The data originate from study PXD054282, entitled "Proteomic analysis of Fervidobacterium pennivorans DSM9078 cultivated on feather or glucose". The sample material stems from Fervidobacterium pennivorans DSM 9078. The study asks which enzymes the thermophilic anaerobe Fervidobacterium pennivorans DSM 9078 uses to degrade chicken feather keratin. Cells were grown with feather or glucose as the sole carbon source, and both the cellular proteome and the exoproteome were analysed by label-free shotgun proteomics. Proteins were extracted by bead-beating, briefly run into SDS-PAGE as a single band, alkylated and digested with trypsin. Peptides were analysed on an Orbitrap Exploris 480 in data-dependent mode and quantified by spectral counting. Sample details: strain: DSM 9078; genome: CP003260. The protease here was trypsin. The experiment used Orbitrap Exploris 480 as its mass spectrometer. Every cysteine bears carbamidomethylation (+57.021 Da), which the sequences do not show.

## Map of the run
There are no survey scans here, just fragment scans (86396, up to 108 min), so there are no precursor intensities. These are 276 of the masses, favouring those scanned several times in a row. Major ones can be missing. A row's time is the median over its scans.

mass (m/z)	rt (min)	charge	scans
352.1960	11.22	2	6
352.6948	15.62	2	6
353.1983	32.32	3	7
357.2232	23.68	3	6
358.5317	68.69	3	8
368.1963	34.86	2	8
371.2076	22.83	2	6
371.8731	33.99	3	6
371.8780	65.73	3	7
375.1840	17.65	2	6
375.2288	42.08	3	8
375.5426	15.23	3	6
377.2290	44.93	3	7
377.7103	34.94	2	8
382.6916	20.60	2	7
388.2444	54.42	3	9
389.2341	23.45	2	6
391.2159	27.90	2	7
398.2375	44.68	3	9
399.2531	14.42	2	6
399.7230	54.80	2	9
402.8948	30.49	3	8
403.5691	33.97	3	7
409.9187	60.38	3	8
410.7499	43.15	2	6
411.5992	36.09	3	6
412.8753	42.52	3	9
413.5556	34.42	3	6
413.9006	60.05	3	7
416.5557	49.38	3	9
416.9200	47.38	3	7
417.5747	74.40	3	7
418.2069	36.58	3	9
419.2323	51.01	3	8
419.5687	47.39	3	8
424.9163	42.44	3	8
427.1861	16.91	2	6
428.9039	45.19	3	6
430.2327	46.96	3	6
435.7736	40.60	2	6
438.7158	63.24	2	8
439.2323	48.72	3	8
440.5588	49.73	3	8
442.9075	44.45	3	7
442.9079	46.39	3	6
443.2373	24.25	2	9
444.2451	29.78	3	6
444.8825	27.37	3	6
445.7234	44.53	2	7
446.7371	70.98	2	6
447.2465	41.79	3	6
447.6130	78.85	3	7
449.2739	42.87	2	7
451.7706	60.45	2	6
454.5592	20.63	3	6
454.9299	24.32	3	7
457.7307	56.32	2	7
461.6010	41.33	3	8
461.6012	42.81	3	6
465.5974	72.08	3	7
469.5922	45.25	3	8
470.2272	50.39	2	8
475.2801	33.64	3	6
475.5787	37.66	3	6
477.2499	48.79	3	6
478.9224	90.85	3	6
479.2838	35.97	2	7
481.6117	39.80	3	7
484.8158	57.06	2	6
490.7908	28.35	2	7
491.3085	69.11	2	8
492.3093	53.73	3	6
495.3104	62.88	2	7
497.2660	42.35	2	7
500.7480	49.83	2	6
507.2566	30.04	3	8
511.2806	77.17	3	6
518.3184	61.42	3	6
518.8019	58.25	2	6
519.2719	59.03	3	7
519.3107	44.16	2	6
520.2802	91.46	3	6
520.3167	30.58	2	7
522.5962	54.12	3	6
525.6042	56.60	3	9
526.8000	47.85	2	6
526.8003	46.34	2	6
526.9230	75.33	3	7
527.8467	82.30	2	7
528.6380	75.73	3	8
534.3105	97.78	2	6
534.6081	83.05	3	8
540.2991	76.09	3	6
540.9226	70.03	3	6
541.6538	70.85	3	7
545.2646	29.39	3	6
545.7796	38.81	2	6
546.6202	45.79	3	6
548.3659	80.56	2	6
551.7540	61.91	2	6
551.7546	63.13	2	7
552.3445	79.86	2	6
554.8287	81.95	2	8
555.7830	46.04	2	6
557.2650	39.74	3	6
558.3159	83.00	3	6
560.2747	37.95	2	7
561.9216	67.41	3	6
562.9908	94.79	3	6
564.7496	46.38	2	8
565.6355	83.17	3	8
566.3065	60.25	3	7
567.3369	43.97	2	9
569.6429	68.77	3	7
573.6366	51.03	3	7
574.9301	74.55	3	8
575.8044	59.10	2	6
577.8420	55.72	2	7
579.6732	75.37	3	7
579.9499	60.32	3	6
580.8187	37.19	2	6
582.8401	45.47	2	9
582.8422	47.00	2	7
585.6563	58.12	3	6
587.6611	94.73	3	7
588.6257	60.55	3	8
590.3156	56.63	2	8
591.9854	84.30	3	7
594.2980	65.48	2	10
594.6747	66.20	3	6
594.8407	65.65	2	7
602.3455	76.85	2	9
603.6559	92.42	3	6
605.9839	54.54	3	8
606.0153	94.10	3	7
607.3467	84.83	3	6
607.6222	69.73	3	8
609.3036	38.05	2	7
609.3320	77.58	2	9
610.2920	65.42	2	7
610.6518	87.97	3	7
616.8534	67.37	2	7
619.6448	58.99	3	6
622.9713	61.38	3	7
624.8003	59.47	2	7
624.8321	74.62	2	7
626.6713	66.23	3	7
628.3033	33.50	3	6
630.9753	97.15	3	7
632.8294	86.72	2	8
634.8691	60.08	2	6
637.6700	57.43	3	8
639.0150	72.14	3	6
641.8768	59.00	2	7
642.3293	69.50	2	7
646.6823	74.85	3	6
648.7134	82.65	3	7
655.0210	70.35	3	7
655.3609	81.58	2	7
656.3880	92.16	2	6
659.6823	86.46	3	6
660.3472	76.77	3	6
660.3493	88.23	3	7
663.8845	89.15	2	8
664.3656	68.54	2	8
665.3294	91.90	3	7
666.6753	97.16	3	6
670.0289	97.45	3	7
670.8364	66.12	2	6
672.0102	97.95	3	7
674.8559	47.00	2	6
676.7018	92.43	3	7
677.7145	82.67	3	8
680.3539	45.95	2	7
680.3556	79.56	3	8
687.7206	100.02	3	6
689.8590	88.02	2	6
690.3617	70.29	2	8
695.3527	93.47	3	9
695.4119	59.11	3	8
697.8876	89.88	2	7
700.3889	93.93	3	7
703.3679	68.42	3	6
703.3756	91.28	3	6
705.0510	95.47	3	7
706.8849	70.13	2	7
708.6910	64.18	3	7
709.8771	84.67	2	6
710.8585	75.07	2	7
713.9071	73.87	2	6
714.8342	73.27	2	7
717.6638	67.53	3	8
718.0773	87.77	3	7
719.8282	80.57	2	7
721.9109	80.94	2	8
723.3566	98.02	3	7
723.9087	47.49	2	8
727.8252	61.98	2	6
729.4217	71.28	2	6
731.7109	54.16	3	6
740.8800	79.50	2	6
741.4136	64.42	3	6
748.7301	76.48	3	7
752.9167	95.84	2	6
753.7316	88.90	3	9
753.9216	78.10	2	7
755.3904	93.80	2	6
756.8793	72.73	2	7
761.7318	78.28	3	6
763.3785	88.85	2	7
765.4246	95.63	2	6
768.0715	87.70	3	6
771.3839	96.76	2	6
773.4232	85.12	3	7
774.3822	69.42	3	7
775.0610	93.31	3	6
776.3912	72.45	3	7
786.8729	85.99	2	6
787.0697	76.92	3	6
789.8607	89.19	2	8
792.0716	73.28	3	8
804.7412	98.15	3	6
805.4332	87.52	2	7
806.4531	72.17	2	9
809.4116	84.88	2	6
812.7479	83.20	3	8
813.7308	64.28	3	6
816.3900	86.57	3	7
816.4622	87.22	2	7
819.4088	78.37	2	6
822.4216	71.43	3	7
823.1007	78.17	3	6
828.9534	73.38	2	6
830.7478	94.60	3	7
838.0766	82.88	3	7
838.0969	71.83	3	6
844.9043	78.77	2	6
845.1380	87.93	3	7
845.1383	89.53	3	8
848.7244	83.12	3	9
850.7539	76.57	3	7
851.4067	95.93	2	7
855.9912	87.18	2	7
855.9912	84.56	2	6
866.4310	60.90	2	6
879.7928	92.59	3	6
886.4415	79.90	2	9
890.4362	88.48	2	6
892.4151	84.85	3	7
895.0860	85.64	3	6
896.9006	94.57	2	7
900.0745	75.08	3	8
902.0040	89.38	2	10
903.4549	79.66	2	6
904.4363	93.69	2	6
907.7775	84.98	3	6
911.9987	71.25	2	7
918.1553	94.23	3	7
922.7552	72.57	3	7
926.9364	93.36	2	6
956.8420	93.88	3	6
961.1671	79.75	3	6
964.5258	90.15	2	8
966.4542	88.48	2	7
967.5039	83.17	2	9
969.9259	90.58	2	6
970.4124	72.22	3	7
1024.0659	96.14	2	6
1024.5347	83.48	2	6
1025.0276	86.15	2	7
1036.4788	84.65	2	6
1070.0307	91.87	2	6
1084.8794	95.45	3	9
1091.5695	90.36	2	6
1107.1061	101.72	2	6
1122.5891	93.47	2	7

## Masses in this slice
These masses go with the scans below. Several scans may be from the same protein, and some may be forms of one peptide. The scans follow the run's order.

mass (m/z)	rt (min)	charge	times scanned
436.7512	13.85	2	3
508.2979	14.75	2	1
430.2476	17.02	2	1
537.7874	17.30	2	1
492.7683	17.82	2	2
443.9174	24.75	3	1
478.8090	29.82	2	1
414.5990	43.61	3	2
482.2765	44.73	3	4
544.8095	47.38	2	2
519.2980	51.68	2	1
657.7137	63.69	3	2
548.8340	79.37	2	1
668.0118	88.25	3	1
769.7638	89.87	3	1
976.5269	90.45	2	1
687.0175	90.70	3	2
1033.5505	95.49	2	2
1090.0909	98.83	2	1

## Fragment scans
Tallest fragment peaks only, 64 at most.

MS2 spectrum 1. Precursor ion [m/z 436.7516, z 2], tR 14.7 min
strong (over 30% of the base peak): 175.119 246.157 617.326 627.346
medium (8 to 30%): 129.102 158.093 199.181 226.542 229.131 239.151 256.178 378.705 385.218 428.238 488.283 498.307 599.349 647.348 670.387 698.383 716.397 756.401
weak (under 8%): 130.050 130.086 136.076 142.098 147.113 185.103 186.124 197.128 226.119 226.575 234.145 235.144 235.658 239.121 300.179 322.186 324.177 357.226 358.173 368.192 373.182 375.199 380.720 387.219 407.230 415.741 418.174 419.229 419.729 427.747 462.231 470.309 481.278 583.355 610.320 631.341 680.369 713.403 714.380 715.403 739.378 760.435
Fragment ions:
* 175.119 = y1+
* 246.157 = y2+
* 375.199 = y3+
* 488.283 = y4+
* 617.326 = y5+
* 387.219 = y6++
* 256.178 = b2+
* 385.218 = b3+
* 498.307 = b4+
* 627.346 = b5+
* 698.383 = b6+
* 158.093 = y1-NH3+
* 229.131 = y2-NH3+
* 358.173 = y3-NH3+
* 756.401 = y6-NH3+
* 378.705 = y6-NH3++
* 239.151 = b2-NH3+
* 368.192 = b3-NH3+
* 481.278 = b4-NH3+
* 610.320 = b5-NH3+
* 680.369 = b6-H2O+
* 357.226 = a3+
* 470.309 = a4+
* 599.349 = a5+
* 670.387 = a6+
* 427.747 = prec-H2O++
* 428.238 = prec-NH3++
Proposed peptide: VREIEAR, 0.99

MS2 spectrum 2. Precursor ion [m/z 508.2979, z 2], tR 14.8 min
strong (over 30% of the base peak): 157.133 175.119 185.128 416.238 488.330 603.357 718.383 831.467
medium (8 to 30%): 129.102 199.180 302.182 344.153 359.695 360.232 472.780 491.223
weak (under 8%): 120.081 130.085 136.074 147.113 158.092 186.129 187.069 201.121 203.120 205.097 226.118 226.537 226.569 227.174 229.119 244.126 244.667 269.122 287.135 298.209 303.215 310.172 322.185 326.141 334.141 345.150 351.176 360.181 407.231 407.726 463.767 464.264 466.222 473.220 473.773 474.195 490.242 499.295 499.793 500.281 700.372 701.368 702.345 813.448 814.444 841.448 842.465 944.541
Fragment ions:
* 175.119 = y1+
* 303.215 = y2+
* 360.232 = y3+
* 488.330 = y4+
* 244.667 = y4++
* 603.357 = y5+
* 302.182 = y5++
* 718.383 = y6+
* 359.695 = y6++
* 831.467 = y7+
* 416.238 = y7++
* 472.780 = y8++
* 185.128 = b2+
* 298.209 = b3+
* 158.092 = y1-NH3+
* 700.372 = y6-H2O+
* 814.444 = y7-NH3+
* 407.231 = y7-H2O++
* 407.726 = y7-NH3++
* 464.264 = y8-NH3++
* 157.133 = a2+
* 499.295 = prec-H2O++
* 199.180 = int. LI-CO
* 201.121 = int. ID-CO
* 227.174 = int. LI
* 229.119 = int. ID
Proposed peptide: ALIDDKGKR, 0.99

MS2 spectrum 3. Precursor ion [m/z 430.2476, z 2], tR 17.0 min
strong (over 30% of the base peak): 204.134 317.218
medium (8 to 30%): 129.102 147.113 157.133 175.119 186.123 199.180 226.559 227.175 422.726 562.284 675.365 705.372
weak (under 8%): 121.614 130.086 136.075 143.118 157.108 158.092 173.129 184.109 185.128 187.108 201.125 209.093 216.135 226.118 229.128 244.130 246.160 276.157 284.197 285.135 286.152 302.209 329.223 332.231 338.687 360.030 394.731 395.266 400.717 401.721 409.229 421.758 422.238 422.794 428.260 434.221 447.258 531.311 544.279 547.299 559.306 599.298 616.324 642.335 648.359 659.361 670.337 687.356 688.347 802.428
Compared with scan 2, this peptide measures about 156.10 Da lighter. The peaks in common include that scan's b2+. Shifted by that mass: that scan's y2+ to 147.113 (y1+ here), y3+ to 204.134 (y2+ here), y4+ to 332.231 (y3+ here), y5+ to 447.258 (y4+ here), y6+ to 562.284 (y5+ here).
Fragment ions:
* 147.113 = y1+
* 204.134 = y2+
* 332.231 = y3+
* 447.258 = y4+
* 562.284 = y5+
* 675.365 = y6+
* 394.731 = y7++
* 185.128 = b2+
* 129.102 = y1-H2O+
* 130.086 = y1-NH3+
* 186.123 = y2-H2O+
* 187.108 = y2-NH3+
* 544.279 = y5-H2O+
* 157.133 = a2+
* 199.180 = int. LI-CO
* 216.135 = int. DK-CO
* 227.175 = int. LI
* 244.130 = int. DK
Proposed peptide: ALIDDKGK, 0.99

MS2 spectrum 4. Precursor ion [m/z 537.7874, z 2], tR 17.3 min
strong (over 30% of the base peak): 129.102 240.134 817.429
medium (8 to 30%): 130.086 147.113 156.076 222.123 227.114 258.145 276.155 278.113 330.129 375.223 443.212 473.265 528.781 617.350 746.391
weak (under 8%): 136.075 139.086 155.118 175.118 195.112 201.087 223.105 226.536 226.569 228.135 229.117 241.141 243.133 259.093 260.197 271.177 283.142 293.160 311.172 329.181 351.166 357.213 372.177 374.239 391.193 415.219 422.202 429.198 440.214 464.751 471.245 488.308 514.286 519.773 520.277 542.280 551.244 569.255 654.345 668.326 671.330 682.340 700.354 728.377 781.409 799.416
Fragment ions:
* 147.113 = y1+
* 276.155 = y2+
* 375.223 = y3+
* 488.308 = y4+
* 617.350 = y5+
* 746.391 = y6+
* 817.429 = y7+
* 473.265 = y8++
* 258.145 = b2+
* 329.181 = b3+
* 700.354 = b6+
* 799.416 = b7+
* 129.102 = y1-H2O+
* 130.086 = y1-NH3+
* 357.213 = y3-H2O+
* 728.377 = y6-H2O+
* 464.751 = y8-NH3++
* 240.134 = b2-H2O+
* 311.172 = b3-H2O+
* 440.214 = b4-H2O+
* 569.255 = b5-H2O+
* 682.340 = b6-H2O+
* 781.409 = b7-H2O+
* 528.781 = prec-H2O++
* 201.087 = int. AE
* 229.117 = int. VE
* 243.133 = int. EI
* 259.093 = int. EE
* 330.129 = int. AEE
* 372.177 = int. EEI
* 443.212 = int. AEEI
* 471.245 = int. EEIV
Proposed peptide: EKAEEIVEK, 0.99

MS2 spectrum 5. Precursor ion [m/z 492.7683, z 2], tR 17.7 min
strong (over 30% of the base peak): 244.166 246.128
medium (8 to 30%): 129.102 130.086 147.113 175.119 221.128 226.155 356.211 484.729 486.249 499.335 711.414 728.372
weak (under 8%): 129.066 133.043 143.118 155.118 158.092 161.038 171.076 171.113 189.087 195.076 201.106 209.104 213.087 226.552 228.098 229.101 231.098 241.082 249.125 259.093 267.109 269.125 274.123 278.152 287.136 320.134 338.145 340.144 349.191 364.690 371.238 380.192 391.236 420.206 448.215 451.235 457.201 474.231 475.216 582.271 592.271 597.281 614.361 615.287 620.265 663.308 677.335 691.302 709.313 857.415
Fragment ions:
* 175.119 = y1+
* 371.238 = y3+
* 499.335 = y4+
* 614.361 = y5+
* 711.414 = y6+
* 356.211 = y6++
* 274.123 = b2+
* 158.092 = y1-NH3+
* 133.043 = a1+
* 246.128 = a2+
Proposed peptide: CIPDKPVR, 0.98

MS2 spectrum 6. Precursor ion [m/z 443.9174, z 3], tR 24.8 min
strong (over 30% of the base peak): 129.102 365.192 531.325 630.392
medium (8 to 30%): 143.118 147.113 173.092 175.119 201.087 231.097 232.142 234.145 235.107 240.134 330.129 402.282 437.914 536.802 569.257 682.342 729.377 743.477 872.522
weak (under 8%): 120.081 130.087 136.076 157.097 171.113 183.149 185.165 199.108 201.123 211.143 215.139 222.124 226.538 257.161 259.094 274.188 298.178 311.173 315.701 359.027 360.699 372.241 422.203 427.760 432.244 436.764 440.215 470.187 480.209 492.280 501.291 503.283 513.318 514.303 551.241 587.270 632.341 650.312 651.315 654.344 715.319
Compared with scan 4, this peptide measures about 255.17 Da heavier. Shifted by that mass: that scan's y1+ to 402.282 (y3+ here), y2+ to 531.325 (y4+ here), y3+ to 630.392 (y5+ here), y4+ to 743.477 (y6+ here), y5+ to 872.522 (y7+ here).
Fragment ions:
* 175.119 = y1+
* 274.188 = y2+
* 402.282 = y3+
* 531.325 = y4+
* 630.392 = y5+
* 315.701 = y5++
* 743.477 = y6+
* 372.241 = y6++
* 872.522 = y7+
* 436.764 = y7++
* 536.802 = y9++
* 587.270 = b5+
* 257.161 = y2-NH3+
* 513.318 = y4-H2O+
* 514.303 = y4-NH3+
* 427.760 = y7-H2O++
* 492.280 = y8-H2O++
* 240.134 = b2-H2O+
* 311.173 = b3-H2O+
* 440.215 = b4-H2O+
* 569.257 = b5-H2O+
* 682.342 = b6-H2O+
* 437.914 = prec-H2O+++
* 173.092 = int. AE-CO
* 201.087 = int. AE
* 231.097 = int. EE-CO
* 259.094 = int. EE
* 330.129 = int. AEE
Proposed peptide: EKAEEIVEKVR, 0.99

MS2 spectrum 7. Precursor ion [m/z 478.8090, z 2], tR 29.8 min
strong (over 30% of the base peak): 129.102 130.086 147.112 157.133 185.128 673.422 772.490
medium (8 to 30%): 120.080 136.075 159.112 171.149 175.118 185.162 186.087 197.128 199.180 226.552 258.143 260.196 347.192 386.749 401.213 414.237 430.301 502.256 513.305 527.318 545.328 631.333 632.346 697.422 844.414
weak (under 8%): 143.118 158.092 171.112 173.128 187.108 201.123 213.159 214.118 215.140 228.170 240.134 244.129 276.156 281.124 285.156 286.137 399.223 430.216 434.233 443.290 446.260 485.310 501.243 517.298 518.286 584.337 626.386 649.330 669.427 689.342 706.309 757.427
Fragment ions:
* 147.112 = y1+
* 260.196 = y2+
* 430.301 = y4+
* 545.328 = y5+
* 673.422 = y6+
* 772.490 = y7+
* 386.749 = y7++
* 443.290 = y8++
* 185.128 = b2+
* 527.318 = b5+
* 584.337 = b6+
* 697.422 = b7+
* 129.102 = y1-H2O+
* 130.086 = y1-NH3+
* 157.133 = a2+
* 669.427 = a7+
* 143.118 = int. GI-CO
* 171.112 = int. GI
* 213.159 = int. IV
* 228.170 = int. VK
* 244.129 = int. KD
* 286.137 = int. DGI
* 399.223 = int. DGIL
* 414.237 = int. KDGI
Proposed peptide: AIVKDGILK, 0.99

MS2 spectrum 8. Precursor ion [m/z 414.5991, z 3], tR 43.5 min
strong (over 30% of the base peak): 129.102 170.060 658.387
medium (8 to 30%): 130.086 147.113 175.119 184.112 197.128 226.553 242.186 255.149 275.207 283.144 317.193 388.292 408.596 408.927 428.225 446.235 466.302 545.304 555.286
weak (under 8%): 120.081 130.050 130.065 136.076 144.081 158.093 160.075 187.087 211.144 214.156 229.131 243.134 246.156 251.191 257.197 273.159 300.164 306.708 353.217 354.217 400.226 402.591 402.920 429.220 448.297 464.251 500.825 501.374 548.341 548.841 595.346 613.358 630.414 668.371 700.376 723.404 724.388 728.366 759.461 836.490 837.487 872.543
Fragment ions:
* 147.113 = y1+
* 275.207 = y2+
* 388.292 = y3+
* 501.374 = y4+
* 251.191 = y4++
* 630.414 = y5+
* 759.461 = y6+
* 872.543 = y7+
* 500.825 = y8++
* 548.341 = b9++
* 129.102 = y1-H2O+
* 130.086 = y1-NH3+
* 257.197 = y2-H2O+
* 306.708 = y5-H2O++
* 353.217 = b3-NH3+
* 466.302 = b4-NH3+
* 595.346 = b5-NH3+
* 723.404 = b6-H2O+
* 724.388 = b6-NH3+
* 836.490 = b7-H2O+
* 214.156 = a2+
* 408.596 = prec-H2O+++
* 408.927 = prec-NH3+++
* 548.841 = b9++ isotope
* 837.487 = b7-H2O+ isotope
Proposed peptide: QIKLEEILKK, 0.99

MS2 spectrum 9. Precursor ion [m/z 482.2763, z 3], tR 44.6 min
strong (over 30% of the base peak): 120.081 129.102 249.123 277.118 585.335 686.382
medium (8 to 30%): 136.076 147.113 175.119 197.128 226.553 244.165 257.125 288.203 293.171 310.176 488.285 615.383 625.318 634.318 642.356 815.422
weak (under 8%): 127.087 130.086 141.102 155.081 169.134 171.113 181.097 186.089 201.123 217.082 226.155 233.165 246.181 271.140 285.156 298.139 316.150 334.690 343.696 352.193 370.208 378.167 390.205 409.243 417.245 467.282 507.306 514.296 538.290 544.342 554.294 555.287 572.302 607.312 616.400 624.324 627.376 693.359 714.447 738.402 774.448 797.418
Fragment ions:
* 147.113 = y1+
* 246.181 = y2+
* 544.342 = y5+
* 615.383 = y6+
* 714.447 = y7+
* 634.318 = b6+
* 129.102 = y1-H2O+
* 130.086 = y1-NH3+
* 201.123 = a2+
* 136.076 = imm(Y)
Proposed peptide: LDKGYGPVANAIVK, 0.90

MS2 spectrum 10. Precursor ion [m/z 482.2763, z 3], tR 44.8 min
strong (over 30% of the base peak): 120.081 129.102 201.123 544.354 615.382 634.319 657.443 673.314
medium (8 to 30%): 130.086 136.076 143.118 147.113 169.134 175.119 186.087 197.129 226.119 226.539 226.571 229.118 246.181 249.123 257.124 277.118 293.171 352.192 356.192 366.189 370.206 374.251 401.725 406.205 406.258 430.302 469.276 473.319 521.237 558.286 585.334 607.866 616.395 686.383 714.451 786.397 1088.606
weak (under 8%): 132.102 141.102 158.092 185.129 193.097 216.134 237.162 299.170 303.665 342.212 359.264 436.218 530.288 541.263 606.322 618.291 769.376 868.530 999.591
Same precursor as scan 9 and at about the same time. The peaks in common include scan 9's b6+, y1+, y2+, y6+ and y7+.
Fragment ions:
* 147.113 = y1+
* 246.181 = y2+
* 359.264 = y3+
* 430.302 = y4+
* 615.382 = y6+
* 714.451 = y7+
* 406.258 = y8++
* 868.530 = y9+
* 1088.606 = y11+
* 229.118 = b2+
* 634.319 = b6+
* 366.189 = b7++
* 129.102 = y1-H2O+
* 130.086 = y1-NH3+
* 201.123 = a2+
* 606.322 = a6+
* 257.124 = int. ANA
* 299.170 = int. NAI
* 356.192 = int. VANA
* 370.206 = int. ANAI
* 406.205 = int. KGYG
* 136.076 = imm(Y)
Proposed peptide: LDKGYGPVANAIVK, 0.99

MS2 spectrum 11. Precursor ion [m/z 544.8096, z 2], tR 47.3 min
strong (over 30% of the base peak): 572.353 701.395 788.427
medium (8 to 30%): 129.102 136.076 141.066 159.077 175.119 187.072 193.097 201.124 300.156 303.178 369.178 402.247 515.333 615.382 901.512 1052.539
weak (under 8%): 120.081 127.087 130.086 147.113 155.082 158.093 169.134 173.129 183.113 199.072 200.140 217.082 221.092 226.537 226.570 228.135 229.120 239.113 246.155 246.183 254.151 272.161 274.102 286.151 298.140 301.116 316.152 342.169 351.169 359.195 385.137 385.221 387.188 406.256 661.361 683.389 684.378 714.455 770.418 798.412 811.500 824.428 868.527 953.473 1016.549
Compared with scan 9, this peptide measures about 356.20 Da lighter. The peaks in common include scan 9's y1+, y2+, y6+ and y7+.
Fragment ions:
* 147.113 = y1+
* 246.183 = y2+
* 615.382 = y6+
* 714.455 = y7+
* 811.500 = y8+
* 406.256 = y8++
* 868.527 = y9+
* 221.092 = b2+
* 129.102 = y1-H2O+
* 130.086 = y1-NH3+
* 193.097 = a2+
* 136.076 = imm(Y)
Proposed peptide: GYGPVANAIVK, 0.90
Looks chimeric with: ADLSEGLVGAR, 2+, precursor 544.29. Ions: y1+ 175.119, b2+ 187.072, y2+ 246.155, b3+ 300.156, y3+ 303.178, b4+ 387.188, y4+ 402.247, y5+ 515.333, y6+ 572.353, y7+ 701.395, y8+ 788.427, y9+ 901.512

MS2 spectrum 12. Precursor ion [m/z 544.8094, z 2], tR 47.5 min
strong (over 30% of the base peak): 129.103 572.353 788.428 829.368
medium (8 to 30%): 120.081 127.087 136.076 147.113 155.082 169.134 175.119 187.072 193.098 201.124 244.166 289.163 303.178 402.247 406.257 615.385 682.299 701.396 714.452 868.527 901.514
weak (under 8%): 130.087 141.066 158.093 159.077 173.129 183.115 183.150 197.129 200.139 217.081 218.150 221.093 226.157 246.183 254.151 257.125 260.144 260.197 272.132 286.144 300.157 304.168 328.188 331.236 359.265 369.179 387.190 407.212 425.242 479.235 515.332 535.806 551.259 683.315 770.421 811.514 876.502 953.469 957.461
Same precursor as scan 11 and at about the same time. Recurring here: that scan's b2+, y1+, y2+, y6+, y7+, y8+, y8++ and y9+.
Fragment ions:
* 147.113 = y1+
* 246.183 = y2+
* 359.265 = y3+
* 615.385 = y6+
* 714.452 = y7+
* 811.514 = y8+
* 406.257 = y8++
* 868.527 = y9+
* 221.093 = b2+
* 129.103 = y1-H2O+
* 130.087 = y1-NH3+
* 193.098 = a2+
* 535.806 = prec-H2O++
* 254.151 = int. GPV
* 257.125 = int. ANA
* 136.076 = imm(Y)
Proposed peptide: GYGPVANAIVK, 0.99
Looks chimeric with: ADLSEGLVGAR, 2+, precursor 544.29. Ions: y1+ 175.119, b2+ 187.072, b3+ 300.157, y3+ 303.178, b4+ 387.190, y4+ 402.247, y5+ 515.332, y6+ 572.353, y7+ 701.396, y8+ 788.428, y9+ 901.514

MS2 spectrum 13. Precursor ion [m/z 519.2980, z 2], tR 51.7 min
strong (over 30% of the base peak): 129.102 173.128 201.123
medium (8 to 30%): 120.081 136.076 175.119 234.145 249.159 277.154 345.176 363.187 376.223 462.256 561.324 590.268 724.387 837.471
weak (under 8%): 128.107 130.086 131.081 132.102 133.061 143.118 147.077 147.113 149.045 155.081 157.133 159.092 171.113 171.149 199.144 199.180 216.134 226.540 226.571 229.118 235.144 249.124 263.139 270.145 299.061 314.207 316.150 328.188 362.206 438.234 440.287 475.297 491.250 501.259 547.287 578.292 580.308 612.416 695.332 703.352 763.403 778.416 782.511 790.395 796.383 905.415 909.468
Fragment ions:
* 147.113 = y1+
* 234.145 = y2+
* 363.187 = y3+
* 462.256 = y4+
* 561.324 = y5+
* 724.387 = y6+
* 837.471 = y7+
* 201.123 = b2+
* 314.207 = b3+
* 129.102 = y1-H2O+
* 130.086 = y1-NH3+
* 216.134 = y2-H2O+
* 345.176 = y3-H2O+
* 173.128 = a2+
* 171.149 = int. VV-CO
* 199.144 = int. VV
* 229.118 = int. VE
* 235.144 = int. YV-CO
* 249.159 = int. IY-CO
* 263.139 = int. YV
* 277.154 = int. IY
* 316.150 = int. VES
* 328.188 = int. VVE
* 362.206 = int. YVV
* 376.223 = int. IYV
* 491.250 = int. YVVE
* 136.076 = imm(Y)
Proposed peptide: SIIYVVESK, 0.99

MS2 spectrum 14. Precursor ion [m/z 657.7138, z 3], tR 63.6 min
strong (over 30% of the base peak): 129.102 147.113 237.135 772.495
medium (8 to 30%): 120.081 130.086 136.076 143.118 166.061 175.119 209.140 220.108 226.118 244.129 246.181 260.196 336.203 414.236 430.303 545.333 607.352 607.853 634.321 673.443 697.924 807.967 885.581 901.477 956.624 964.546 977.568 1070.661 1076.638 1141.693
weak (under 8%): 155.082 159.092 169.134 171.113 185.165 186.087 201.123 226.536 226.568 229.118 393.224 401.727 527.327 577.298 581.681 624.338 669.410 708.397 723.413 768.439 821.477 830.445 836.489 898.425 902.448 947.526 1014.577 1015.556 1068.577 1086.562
Against scan 9, the neutral mass is about 526.31 Da heavier. Recurring here: that scan's b6+ and y1+. Shifted by that mass: scan 9's y2+ to 772.495 (y7+ here), y5+ to 1070.661 (y10+ here), y6+ to 1141.693 (y11+ here).
Fragment ions:
* 147.113 = y1+
* 260.196 = y2+
* 430.303 = y4+
* 545.333 = y5+
* 772.495 = y7+
* 885.581 = y8+
* 956.624 = y9+
* 1070.661 = y10+
* 1141.693 = y11+
* 669.410 = y13++
* 697.924 = y14++
* 807.967 = y16++
* 581.681 = y17+++
* 229.118 = b2+
* 414.236 = b4+
* 577.298 = b5+
* 634.321 = b6+
* 830.445 = b8+
* 901.477 = b9+
* 1086.562 = b11+
* 129.102 = y1-H2O+
* 130.086 = y1-NH3+
* 527.327 = y5-H2O+
* 201.123 = a2+
* 136.076 = imm(Y)
Proposed peptide: LDKGYGPVANAIVKDGILK, 0.99

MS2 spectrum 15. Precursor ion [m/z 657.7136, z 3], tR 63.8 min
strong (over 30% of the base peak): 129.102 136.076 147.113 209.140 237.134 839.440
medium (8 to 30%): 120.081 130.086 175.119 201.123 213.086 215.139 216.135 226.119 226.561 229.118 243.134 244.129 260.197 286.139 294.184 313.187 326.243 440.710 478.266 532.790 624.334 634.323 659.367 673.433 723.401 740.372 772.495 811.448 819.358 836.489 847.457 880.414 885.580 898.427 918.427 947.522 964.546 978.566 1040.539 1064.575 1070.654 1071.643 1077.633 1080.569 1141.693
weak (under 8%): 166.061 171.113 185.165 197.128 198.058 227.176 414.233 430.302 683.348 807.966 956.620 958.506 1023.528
The same precursor as scan 14 and at about the same time. Recurring here: scan 14's y2+, y4+, y7+, y8+, y9+, y10+, y11+ and y16++.
Fragment ions:
* 147.113 = y1+
* 260.197 = y2+
* 430.302 = y4+
* 673.433 = y6+
* 772.495 = y7+
* 885.580 = y8+
* 956.620 = y9+
* 1070.654 = y10+
* 1141.693 = y11+
* 807.966 = y16++
* 229.118 = b2+
* 414.233 = b4+
* 634.323 = b6+
* 129.102 = y1-H2O+
* 130.086 = y1-NH3+
* 847.457 = b17-H2O++
* 201.123 = a2+
* 286.139 = int. DGI
* 136.076 = imm(Y)
Proposed peptide: LDKGYGPVANAIVKDGILK, 0.99

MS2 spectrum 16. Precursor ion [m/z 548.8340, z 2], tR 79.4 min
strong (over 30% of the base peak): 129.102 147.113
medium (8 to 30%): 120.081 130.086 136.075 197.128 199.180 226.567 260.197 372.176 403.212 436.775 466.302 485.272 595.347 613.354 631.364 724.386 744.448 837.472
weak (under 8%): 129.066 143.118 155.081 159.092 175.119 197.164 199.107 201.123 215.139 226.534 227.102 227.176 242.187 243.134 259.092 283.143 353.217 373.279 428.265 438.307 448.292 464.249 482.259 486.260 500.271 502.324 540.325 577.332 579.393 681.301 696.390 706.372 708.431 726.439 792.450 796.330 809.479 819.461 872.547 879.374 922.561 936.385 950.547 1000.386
Fragment ions:
* 147.113 = y1+
* 260.197 = y2+
* 373.279 = y3+
* 502.324 = y4+
* 631.364 = y5+
* 744.448 = y6+
* 872.547 = y7+
* 436.775 = y7++
* 353.217 = b3+
* 466.302 = b4+
* 595.347 = b5+
* 724.386 = b6+
* 837.472 = b7+
* 950.547 = b8+
* 129.102 = y1-H2O+
* 130.086 = y1-NH3+
* 242.187 = y2-H2O+
* 613.354 = y5-H2O+
* 726.439 = y6-H2O+
* 428.265 = y7-NH3++
* 448.292 = b4-H2O+
* 577.332 = b5-H2O+
* 706.372 = b6-H2O+
* 819.461 = b7-H2O+
* 197.128 = a2+
* 438.307 = a4+
* 696.390 = a6+
* 809.479 = a7+
* 922.561 = a8+
* 540.325 = prec-NH3++
* 199.180 = int. IL-CO
* 215.139 = int. LE-CO
* 227.176 = int. IL
* 243.134 = int. LE
* 259.092 = int. EE
* 372.176 = int. LEE
* 500.271 = int. KLEE
Proposed peptide: (pyro)-QIKLEEILK, 0.99

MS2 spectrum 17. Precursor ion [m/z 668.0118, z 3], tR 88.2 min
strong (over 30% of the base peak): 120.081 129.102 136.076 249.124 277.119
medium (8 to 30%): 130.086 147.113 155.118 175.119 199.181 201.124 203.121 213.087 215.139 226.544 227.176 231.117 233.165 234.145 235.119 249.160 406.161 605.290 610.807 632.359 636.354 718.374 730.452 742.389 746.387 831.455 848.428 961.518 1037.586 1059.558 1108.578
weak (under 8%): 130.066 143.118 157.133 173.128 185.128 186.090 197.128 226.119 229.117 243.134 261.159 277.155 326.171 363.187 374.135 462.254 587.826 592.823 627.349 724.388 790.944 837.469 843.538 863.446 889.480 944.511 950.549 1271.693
Relative to scan 13, the neutral mass is about 964.43 Da heavier. Shared peaks include that scan's y1+, y2+, y3+, y4+, y6+ and y7+.
Fragment ions:
* 147.113 = y1+
* 234.145 = y2+
* 363.187 = y3+
* 462.254 = y4+
* 724.388 = y6+
* 837.469 = y7+
* 950.549 = y8+
* 1037.586 = y9+
* 587.826 = y10++
* 1271.693 = y11+
* 636.354 = y11++
* 742.389 = y13++
* 863.446 = y15++
* 277.119 = b2+
* 406.161 = b3+
* 129.102 = y1-H2O+
* 130.086 = y1-NH3+
* 627.349 = y11-H2O++
* 249.124 = a2+
* 173.128 = int. SI-CO
* 199.181 = int. II-CO
* 201.124 = int. SI
* 213.087 = int. PD
* 215.139 = int. EL-CO
* 227.176 = int. II
* 229.117 = int. VE
* 235.119 = int. PH
* 243.134 = int. EL
* 249.160 = int. IY-CO
* 277.155 = int. IY
* 326.171 = int. LPD
* 120.081 = imm(F)
* 136.076 = imm(Y)
Proposed peptide: FEELPDPHSIIYVVESK, 0.99

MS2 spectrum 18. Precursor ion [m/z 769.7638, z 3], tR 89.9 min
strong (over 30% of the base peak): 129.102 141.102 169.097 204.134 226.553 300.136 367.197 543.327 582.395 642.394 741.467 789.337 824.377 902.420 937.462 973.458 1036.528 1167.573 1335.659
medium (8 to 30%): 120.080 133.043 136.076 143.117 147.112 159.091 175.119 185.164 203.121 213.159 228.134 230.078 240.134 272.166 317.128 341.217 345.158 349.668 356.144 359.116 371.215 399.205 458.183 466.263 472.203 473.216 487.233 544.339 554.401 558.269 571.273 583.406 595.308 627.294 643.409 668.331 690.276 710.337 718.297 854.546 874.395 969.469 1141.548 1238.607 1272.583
Fragment ions:
* 175.119 = y1+
* 543.327 = y5+
* 272.166 = y5++
* 642.394 = y6+
* 741.467 = y7+
* 854.546 = y8+
* 582.395 = b5+
* 1335.659 = b12-NH3+
* 668.331 = b12-NH3++
* 554.401 = a5+
* 159.091 = imm(W)
Proposed peptide: KLNLIPEEWGGDTIVVPISAR, 0.90

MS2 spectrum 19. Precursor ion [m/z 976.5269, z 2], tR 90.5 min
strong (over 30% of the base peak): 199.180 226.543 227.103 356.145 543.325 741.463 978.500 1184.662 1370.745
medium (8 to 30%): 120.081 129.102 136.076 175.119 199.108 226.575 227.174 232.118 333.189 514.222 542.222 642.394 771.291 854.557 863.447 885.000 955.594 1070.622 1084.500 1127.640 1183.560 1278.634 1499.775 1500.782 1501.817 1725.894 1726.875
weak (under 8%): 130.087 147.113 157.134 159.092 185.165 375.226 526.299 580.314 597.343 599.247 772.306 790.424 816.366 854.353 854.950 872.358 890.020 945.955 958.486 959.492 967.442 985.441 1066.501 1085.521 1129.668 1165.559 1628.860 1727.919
Against scan 18, this peptide measures about 355.23 Da lighter. Shared peaks include that scan's y1+, y5+, y6+, y7+ and y8+.
Fragment ions:
* 175.119 = y1+
* 333.189 = y3+
* 543.325 = y5+
* 642.394 = y6+
* 741.463 = y7+
* 854.557 = y8+
* 955.594 = y9+
* 1070.622 = y10+
* 1127.640 = y11+
* 1184.662 = y12+
* 1370.745 = y13+
* 1499.775 = y14+
* 1725.894 = y16+
* 863.447 = y16++
* 227.174 = b2+
* 526.299 = y5-NH3+
* 199.180 = a2+
* 199.108 = int. PE-CO
* 227.103 = int. PE
* 356.145 = int. PEE
* 542.222 = int. PEEW
* 599.247 = int. PEEWG
* 159.092 = imm(W)
* 1500.782 = y14+ isotope
Proposed peptide: LIPEEWGGDTIVVPISAR, 0.99

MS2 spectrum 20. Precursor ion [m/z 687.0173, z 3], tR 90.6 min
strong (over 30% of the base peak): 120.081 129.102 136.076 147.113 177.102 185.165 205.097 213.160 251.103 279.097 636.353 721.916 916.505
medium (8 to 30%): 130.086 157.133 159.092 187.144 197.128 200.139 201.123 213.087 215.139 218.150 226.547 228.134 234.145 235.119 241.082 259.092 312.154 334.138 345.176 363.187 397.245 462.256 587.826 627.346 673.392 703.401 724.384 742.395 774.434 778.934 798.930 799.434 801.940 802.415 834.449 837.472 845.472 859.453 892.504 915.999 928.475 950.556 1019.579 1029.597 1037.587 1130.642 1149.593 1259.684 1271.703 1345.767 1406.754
Compared with scan 17, the neutral mass is about 57.02 Da heavier. Recurring here: scan 17's y6+, y7+, y8+, y9+, y10++, y11+, y11++ and y13++. Shifted by that mass: scan 17's b2+ to 334.138 (b3+ here).
Fragment ions:
* 147.113 = y1+
* 234.145 = y2+
* 363.187 = y3+
* 462.256 = y4+
* 724.384 = y6+
* 837.472 = y7+
* 950.556 = y8+
* 1037.587 = y9+
* 587.826 = y10++
* 1271.703 = y11+
* 636.353 = y11++
* 742.395 = y13++
* 798.930 = y14++
* 205.097 = b2+
* 334.138 = b3+
* 129.102 = y1-H2O+
* 130.086 = y1-NH3+
* 345.176 = y3-H2O+
* 1019.579 = y9-H2O+
* 627.346 = y11-H2O++
* 177.102 = a2+
* 120.081 = imm(F)
* 136.076 = imm(Y)
* 799.434 = y14++ isotope
Proposed peptide: GFEELPDPHSIIYVVESK, 0.99

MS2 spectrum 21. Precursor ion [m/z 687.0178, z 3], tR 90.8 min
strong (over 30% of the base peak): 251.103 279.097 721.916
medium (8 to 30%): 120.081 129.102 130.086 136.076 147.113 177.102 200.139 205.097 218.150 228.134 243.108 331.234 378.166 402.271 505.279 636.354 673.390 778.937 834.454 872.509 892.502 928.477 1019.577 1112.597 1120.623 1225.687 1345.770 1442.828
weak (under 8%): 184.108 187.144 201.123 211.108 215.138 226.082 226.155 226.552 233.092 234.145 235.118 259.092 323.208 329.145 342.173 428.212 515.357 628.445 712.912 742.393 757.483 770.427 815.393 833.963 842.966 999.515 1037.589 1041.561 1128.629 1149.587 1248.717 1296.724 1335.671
Same precursor as scan 20 and at about the same time. Recurring here: scan 20's b2+, y1+, y2+, y9+, y11++ and y13++.
Fragment ions:
* 147.113 = y1+
* 234.145 = y2+
* 1037.589 = y9+
* 636.354 = y11++
* 742.393 = y13++
* 205.097 = b2+
* 129.102 = y1-H2O+
* 130.086 = y1-NH3+
* 1019.577 = y9-H2O+
* 177.102 = a2+
* 120.081 = imm(F)
* 136.076 = imm(Y)
Proposed peptide: GFEELPDPHSIIYVVESK, 0.90

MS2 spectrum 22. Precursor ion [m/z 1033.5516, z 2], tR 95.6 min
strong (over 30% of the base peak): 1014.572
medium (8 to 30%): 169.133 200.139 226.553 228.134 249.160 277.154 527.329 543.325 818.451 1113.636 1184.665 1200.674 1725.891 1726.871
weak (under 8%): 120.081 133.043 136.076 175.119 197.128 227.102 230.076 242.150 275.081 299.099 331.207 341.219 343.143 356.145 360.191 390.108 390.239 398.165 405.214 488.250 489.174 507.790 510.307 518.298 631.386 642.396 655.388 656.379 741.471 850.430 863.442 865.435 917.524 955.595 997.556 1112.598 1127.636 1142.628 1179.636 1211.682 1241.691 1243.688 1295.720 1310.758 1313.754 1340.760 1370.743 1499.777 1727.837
Compared with scan 19, the neutral mass is about 114.05 Da heavier. Recurring here: scan 19's y6+, y9+, y11+, y12+, y13+, y14+, y16+ and y16++. Shifted by that mass: that scan's b2+ to 341.219 (b3+ here).
Fragment ions:
* 175.119 = y1+
* 543.325 = y5+
* 642.396 = y6+
* 955.595 = y9+
* 1127.636 = y11+
* 1184.665 = y12+
* 1370.743 = y13+
* 1499.777 = y14+
* 1725.891 = y16+
* 863.442 = y16++
* 228.134 = b2+
* 341.219 = b3+
* 200.139 = a2+
* 230.076 = int. GGD
* 356.145 = int. PEE
Proposed peptide: NLIPEEWGGDTIVVPISAR, 0.99

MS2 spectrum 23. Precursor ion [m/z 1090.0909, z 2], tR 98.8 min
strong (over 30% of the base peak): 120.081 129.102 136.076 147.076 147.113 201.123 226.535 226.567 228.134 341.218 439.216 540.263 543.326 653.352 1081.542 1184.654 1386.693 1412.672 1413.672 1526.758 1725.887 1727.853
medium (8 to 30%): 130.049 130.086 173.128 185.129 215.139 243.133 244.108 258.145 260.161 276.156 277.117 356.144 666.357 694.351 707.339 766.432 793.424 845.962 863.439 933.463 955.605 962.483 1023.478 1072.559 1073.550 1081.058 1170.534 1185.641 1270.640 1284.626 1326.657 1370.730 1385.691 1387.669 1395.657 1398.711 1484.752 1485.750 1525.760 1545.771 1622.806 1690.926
Against scan 22, this peptide measures about 113.08 Da heavier. Recurring here: scan 22's y5+, y9+, y12+, y13+, y16+ and y16++. Moved by the same mass: that scan's b2+ to 341.218 (b3+ here).
Fragment ions:
* 543.326 = y5+
* 955.605 = y9+
* 1184.654 = y12+
* 1370.730 = y13+
* 1725.887 = y16+
* 863.439 = y16++
* 228.134 = b2+
* 341.218 = b3+
* 356.144 = int. PEE
Proposed peptide: LNLIPEEWGGDTIVVPISAR, 0.90

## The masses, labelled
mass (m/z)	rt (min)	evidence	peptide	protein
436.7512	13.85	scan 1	VREIEAR	infB
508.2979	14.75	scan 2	ALIDDKGKR	infB
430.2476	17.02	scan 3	ALIDDKGK	infB
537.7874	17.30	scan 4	EKAEEIVEK	infB
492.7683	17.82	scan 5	CIPDKPVR	infB
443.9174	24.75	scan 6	EKAEEIVEKVR	infB
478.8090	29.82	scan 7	AIVKDGILK	infB
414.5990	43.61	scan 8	QIKLEEILKK	infB
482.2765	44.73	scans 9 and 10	LDKGYGPVANAIVK	infB
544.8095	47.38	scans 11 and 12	GYGPVANAIVK	infB
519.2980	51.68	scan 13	SIIYVVESK	infB
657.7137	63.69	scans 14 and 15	LDKGYGPVANAIVKDGILK	infB
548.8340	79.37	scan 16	(pyro)-QIKLEEILK	infB
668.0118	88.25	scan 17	FEELPDPHSIIYVVESK	infB
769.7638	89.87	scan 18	KLNLIPEEWGGDTIVVPISAR	infB
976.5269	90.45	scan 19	LIPEEWGGDTIVVPISAR	infB
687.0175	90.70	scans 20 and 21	GFEELPDPHSIIYVVESK	infB
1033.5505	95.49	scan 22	NLIPEEWGGDTIVVPISAR	infB
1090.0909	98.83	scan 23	LNLIPEEWGGDTIVVPISAR	infB

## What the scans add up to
- Scans 1, 2, 3, 4, 5, 6, 7, 8, 9, 10, 11, 12, 13, 14, 15, 16, 17, 18, 19, 20, 21, 22 and 23: 19 peptides of Translation initiation factor IF-2 (infB, H9UEB1). These scans cover residues 300-320, 343-350, 358-376, 392-400, 414-447 and 454-463 of its 684 residues.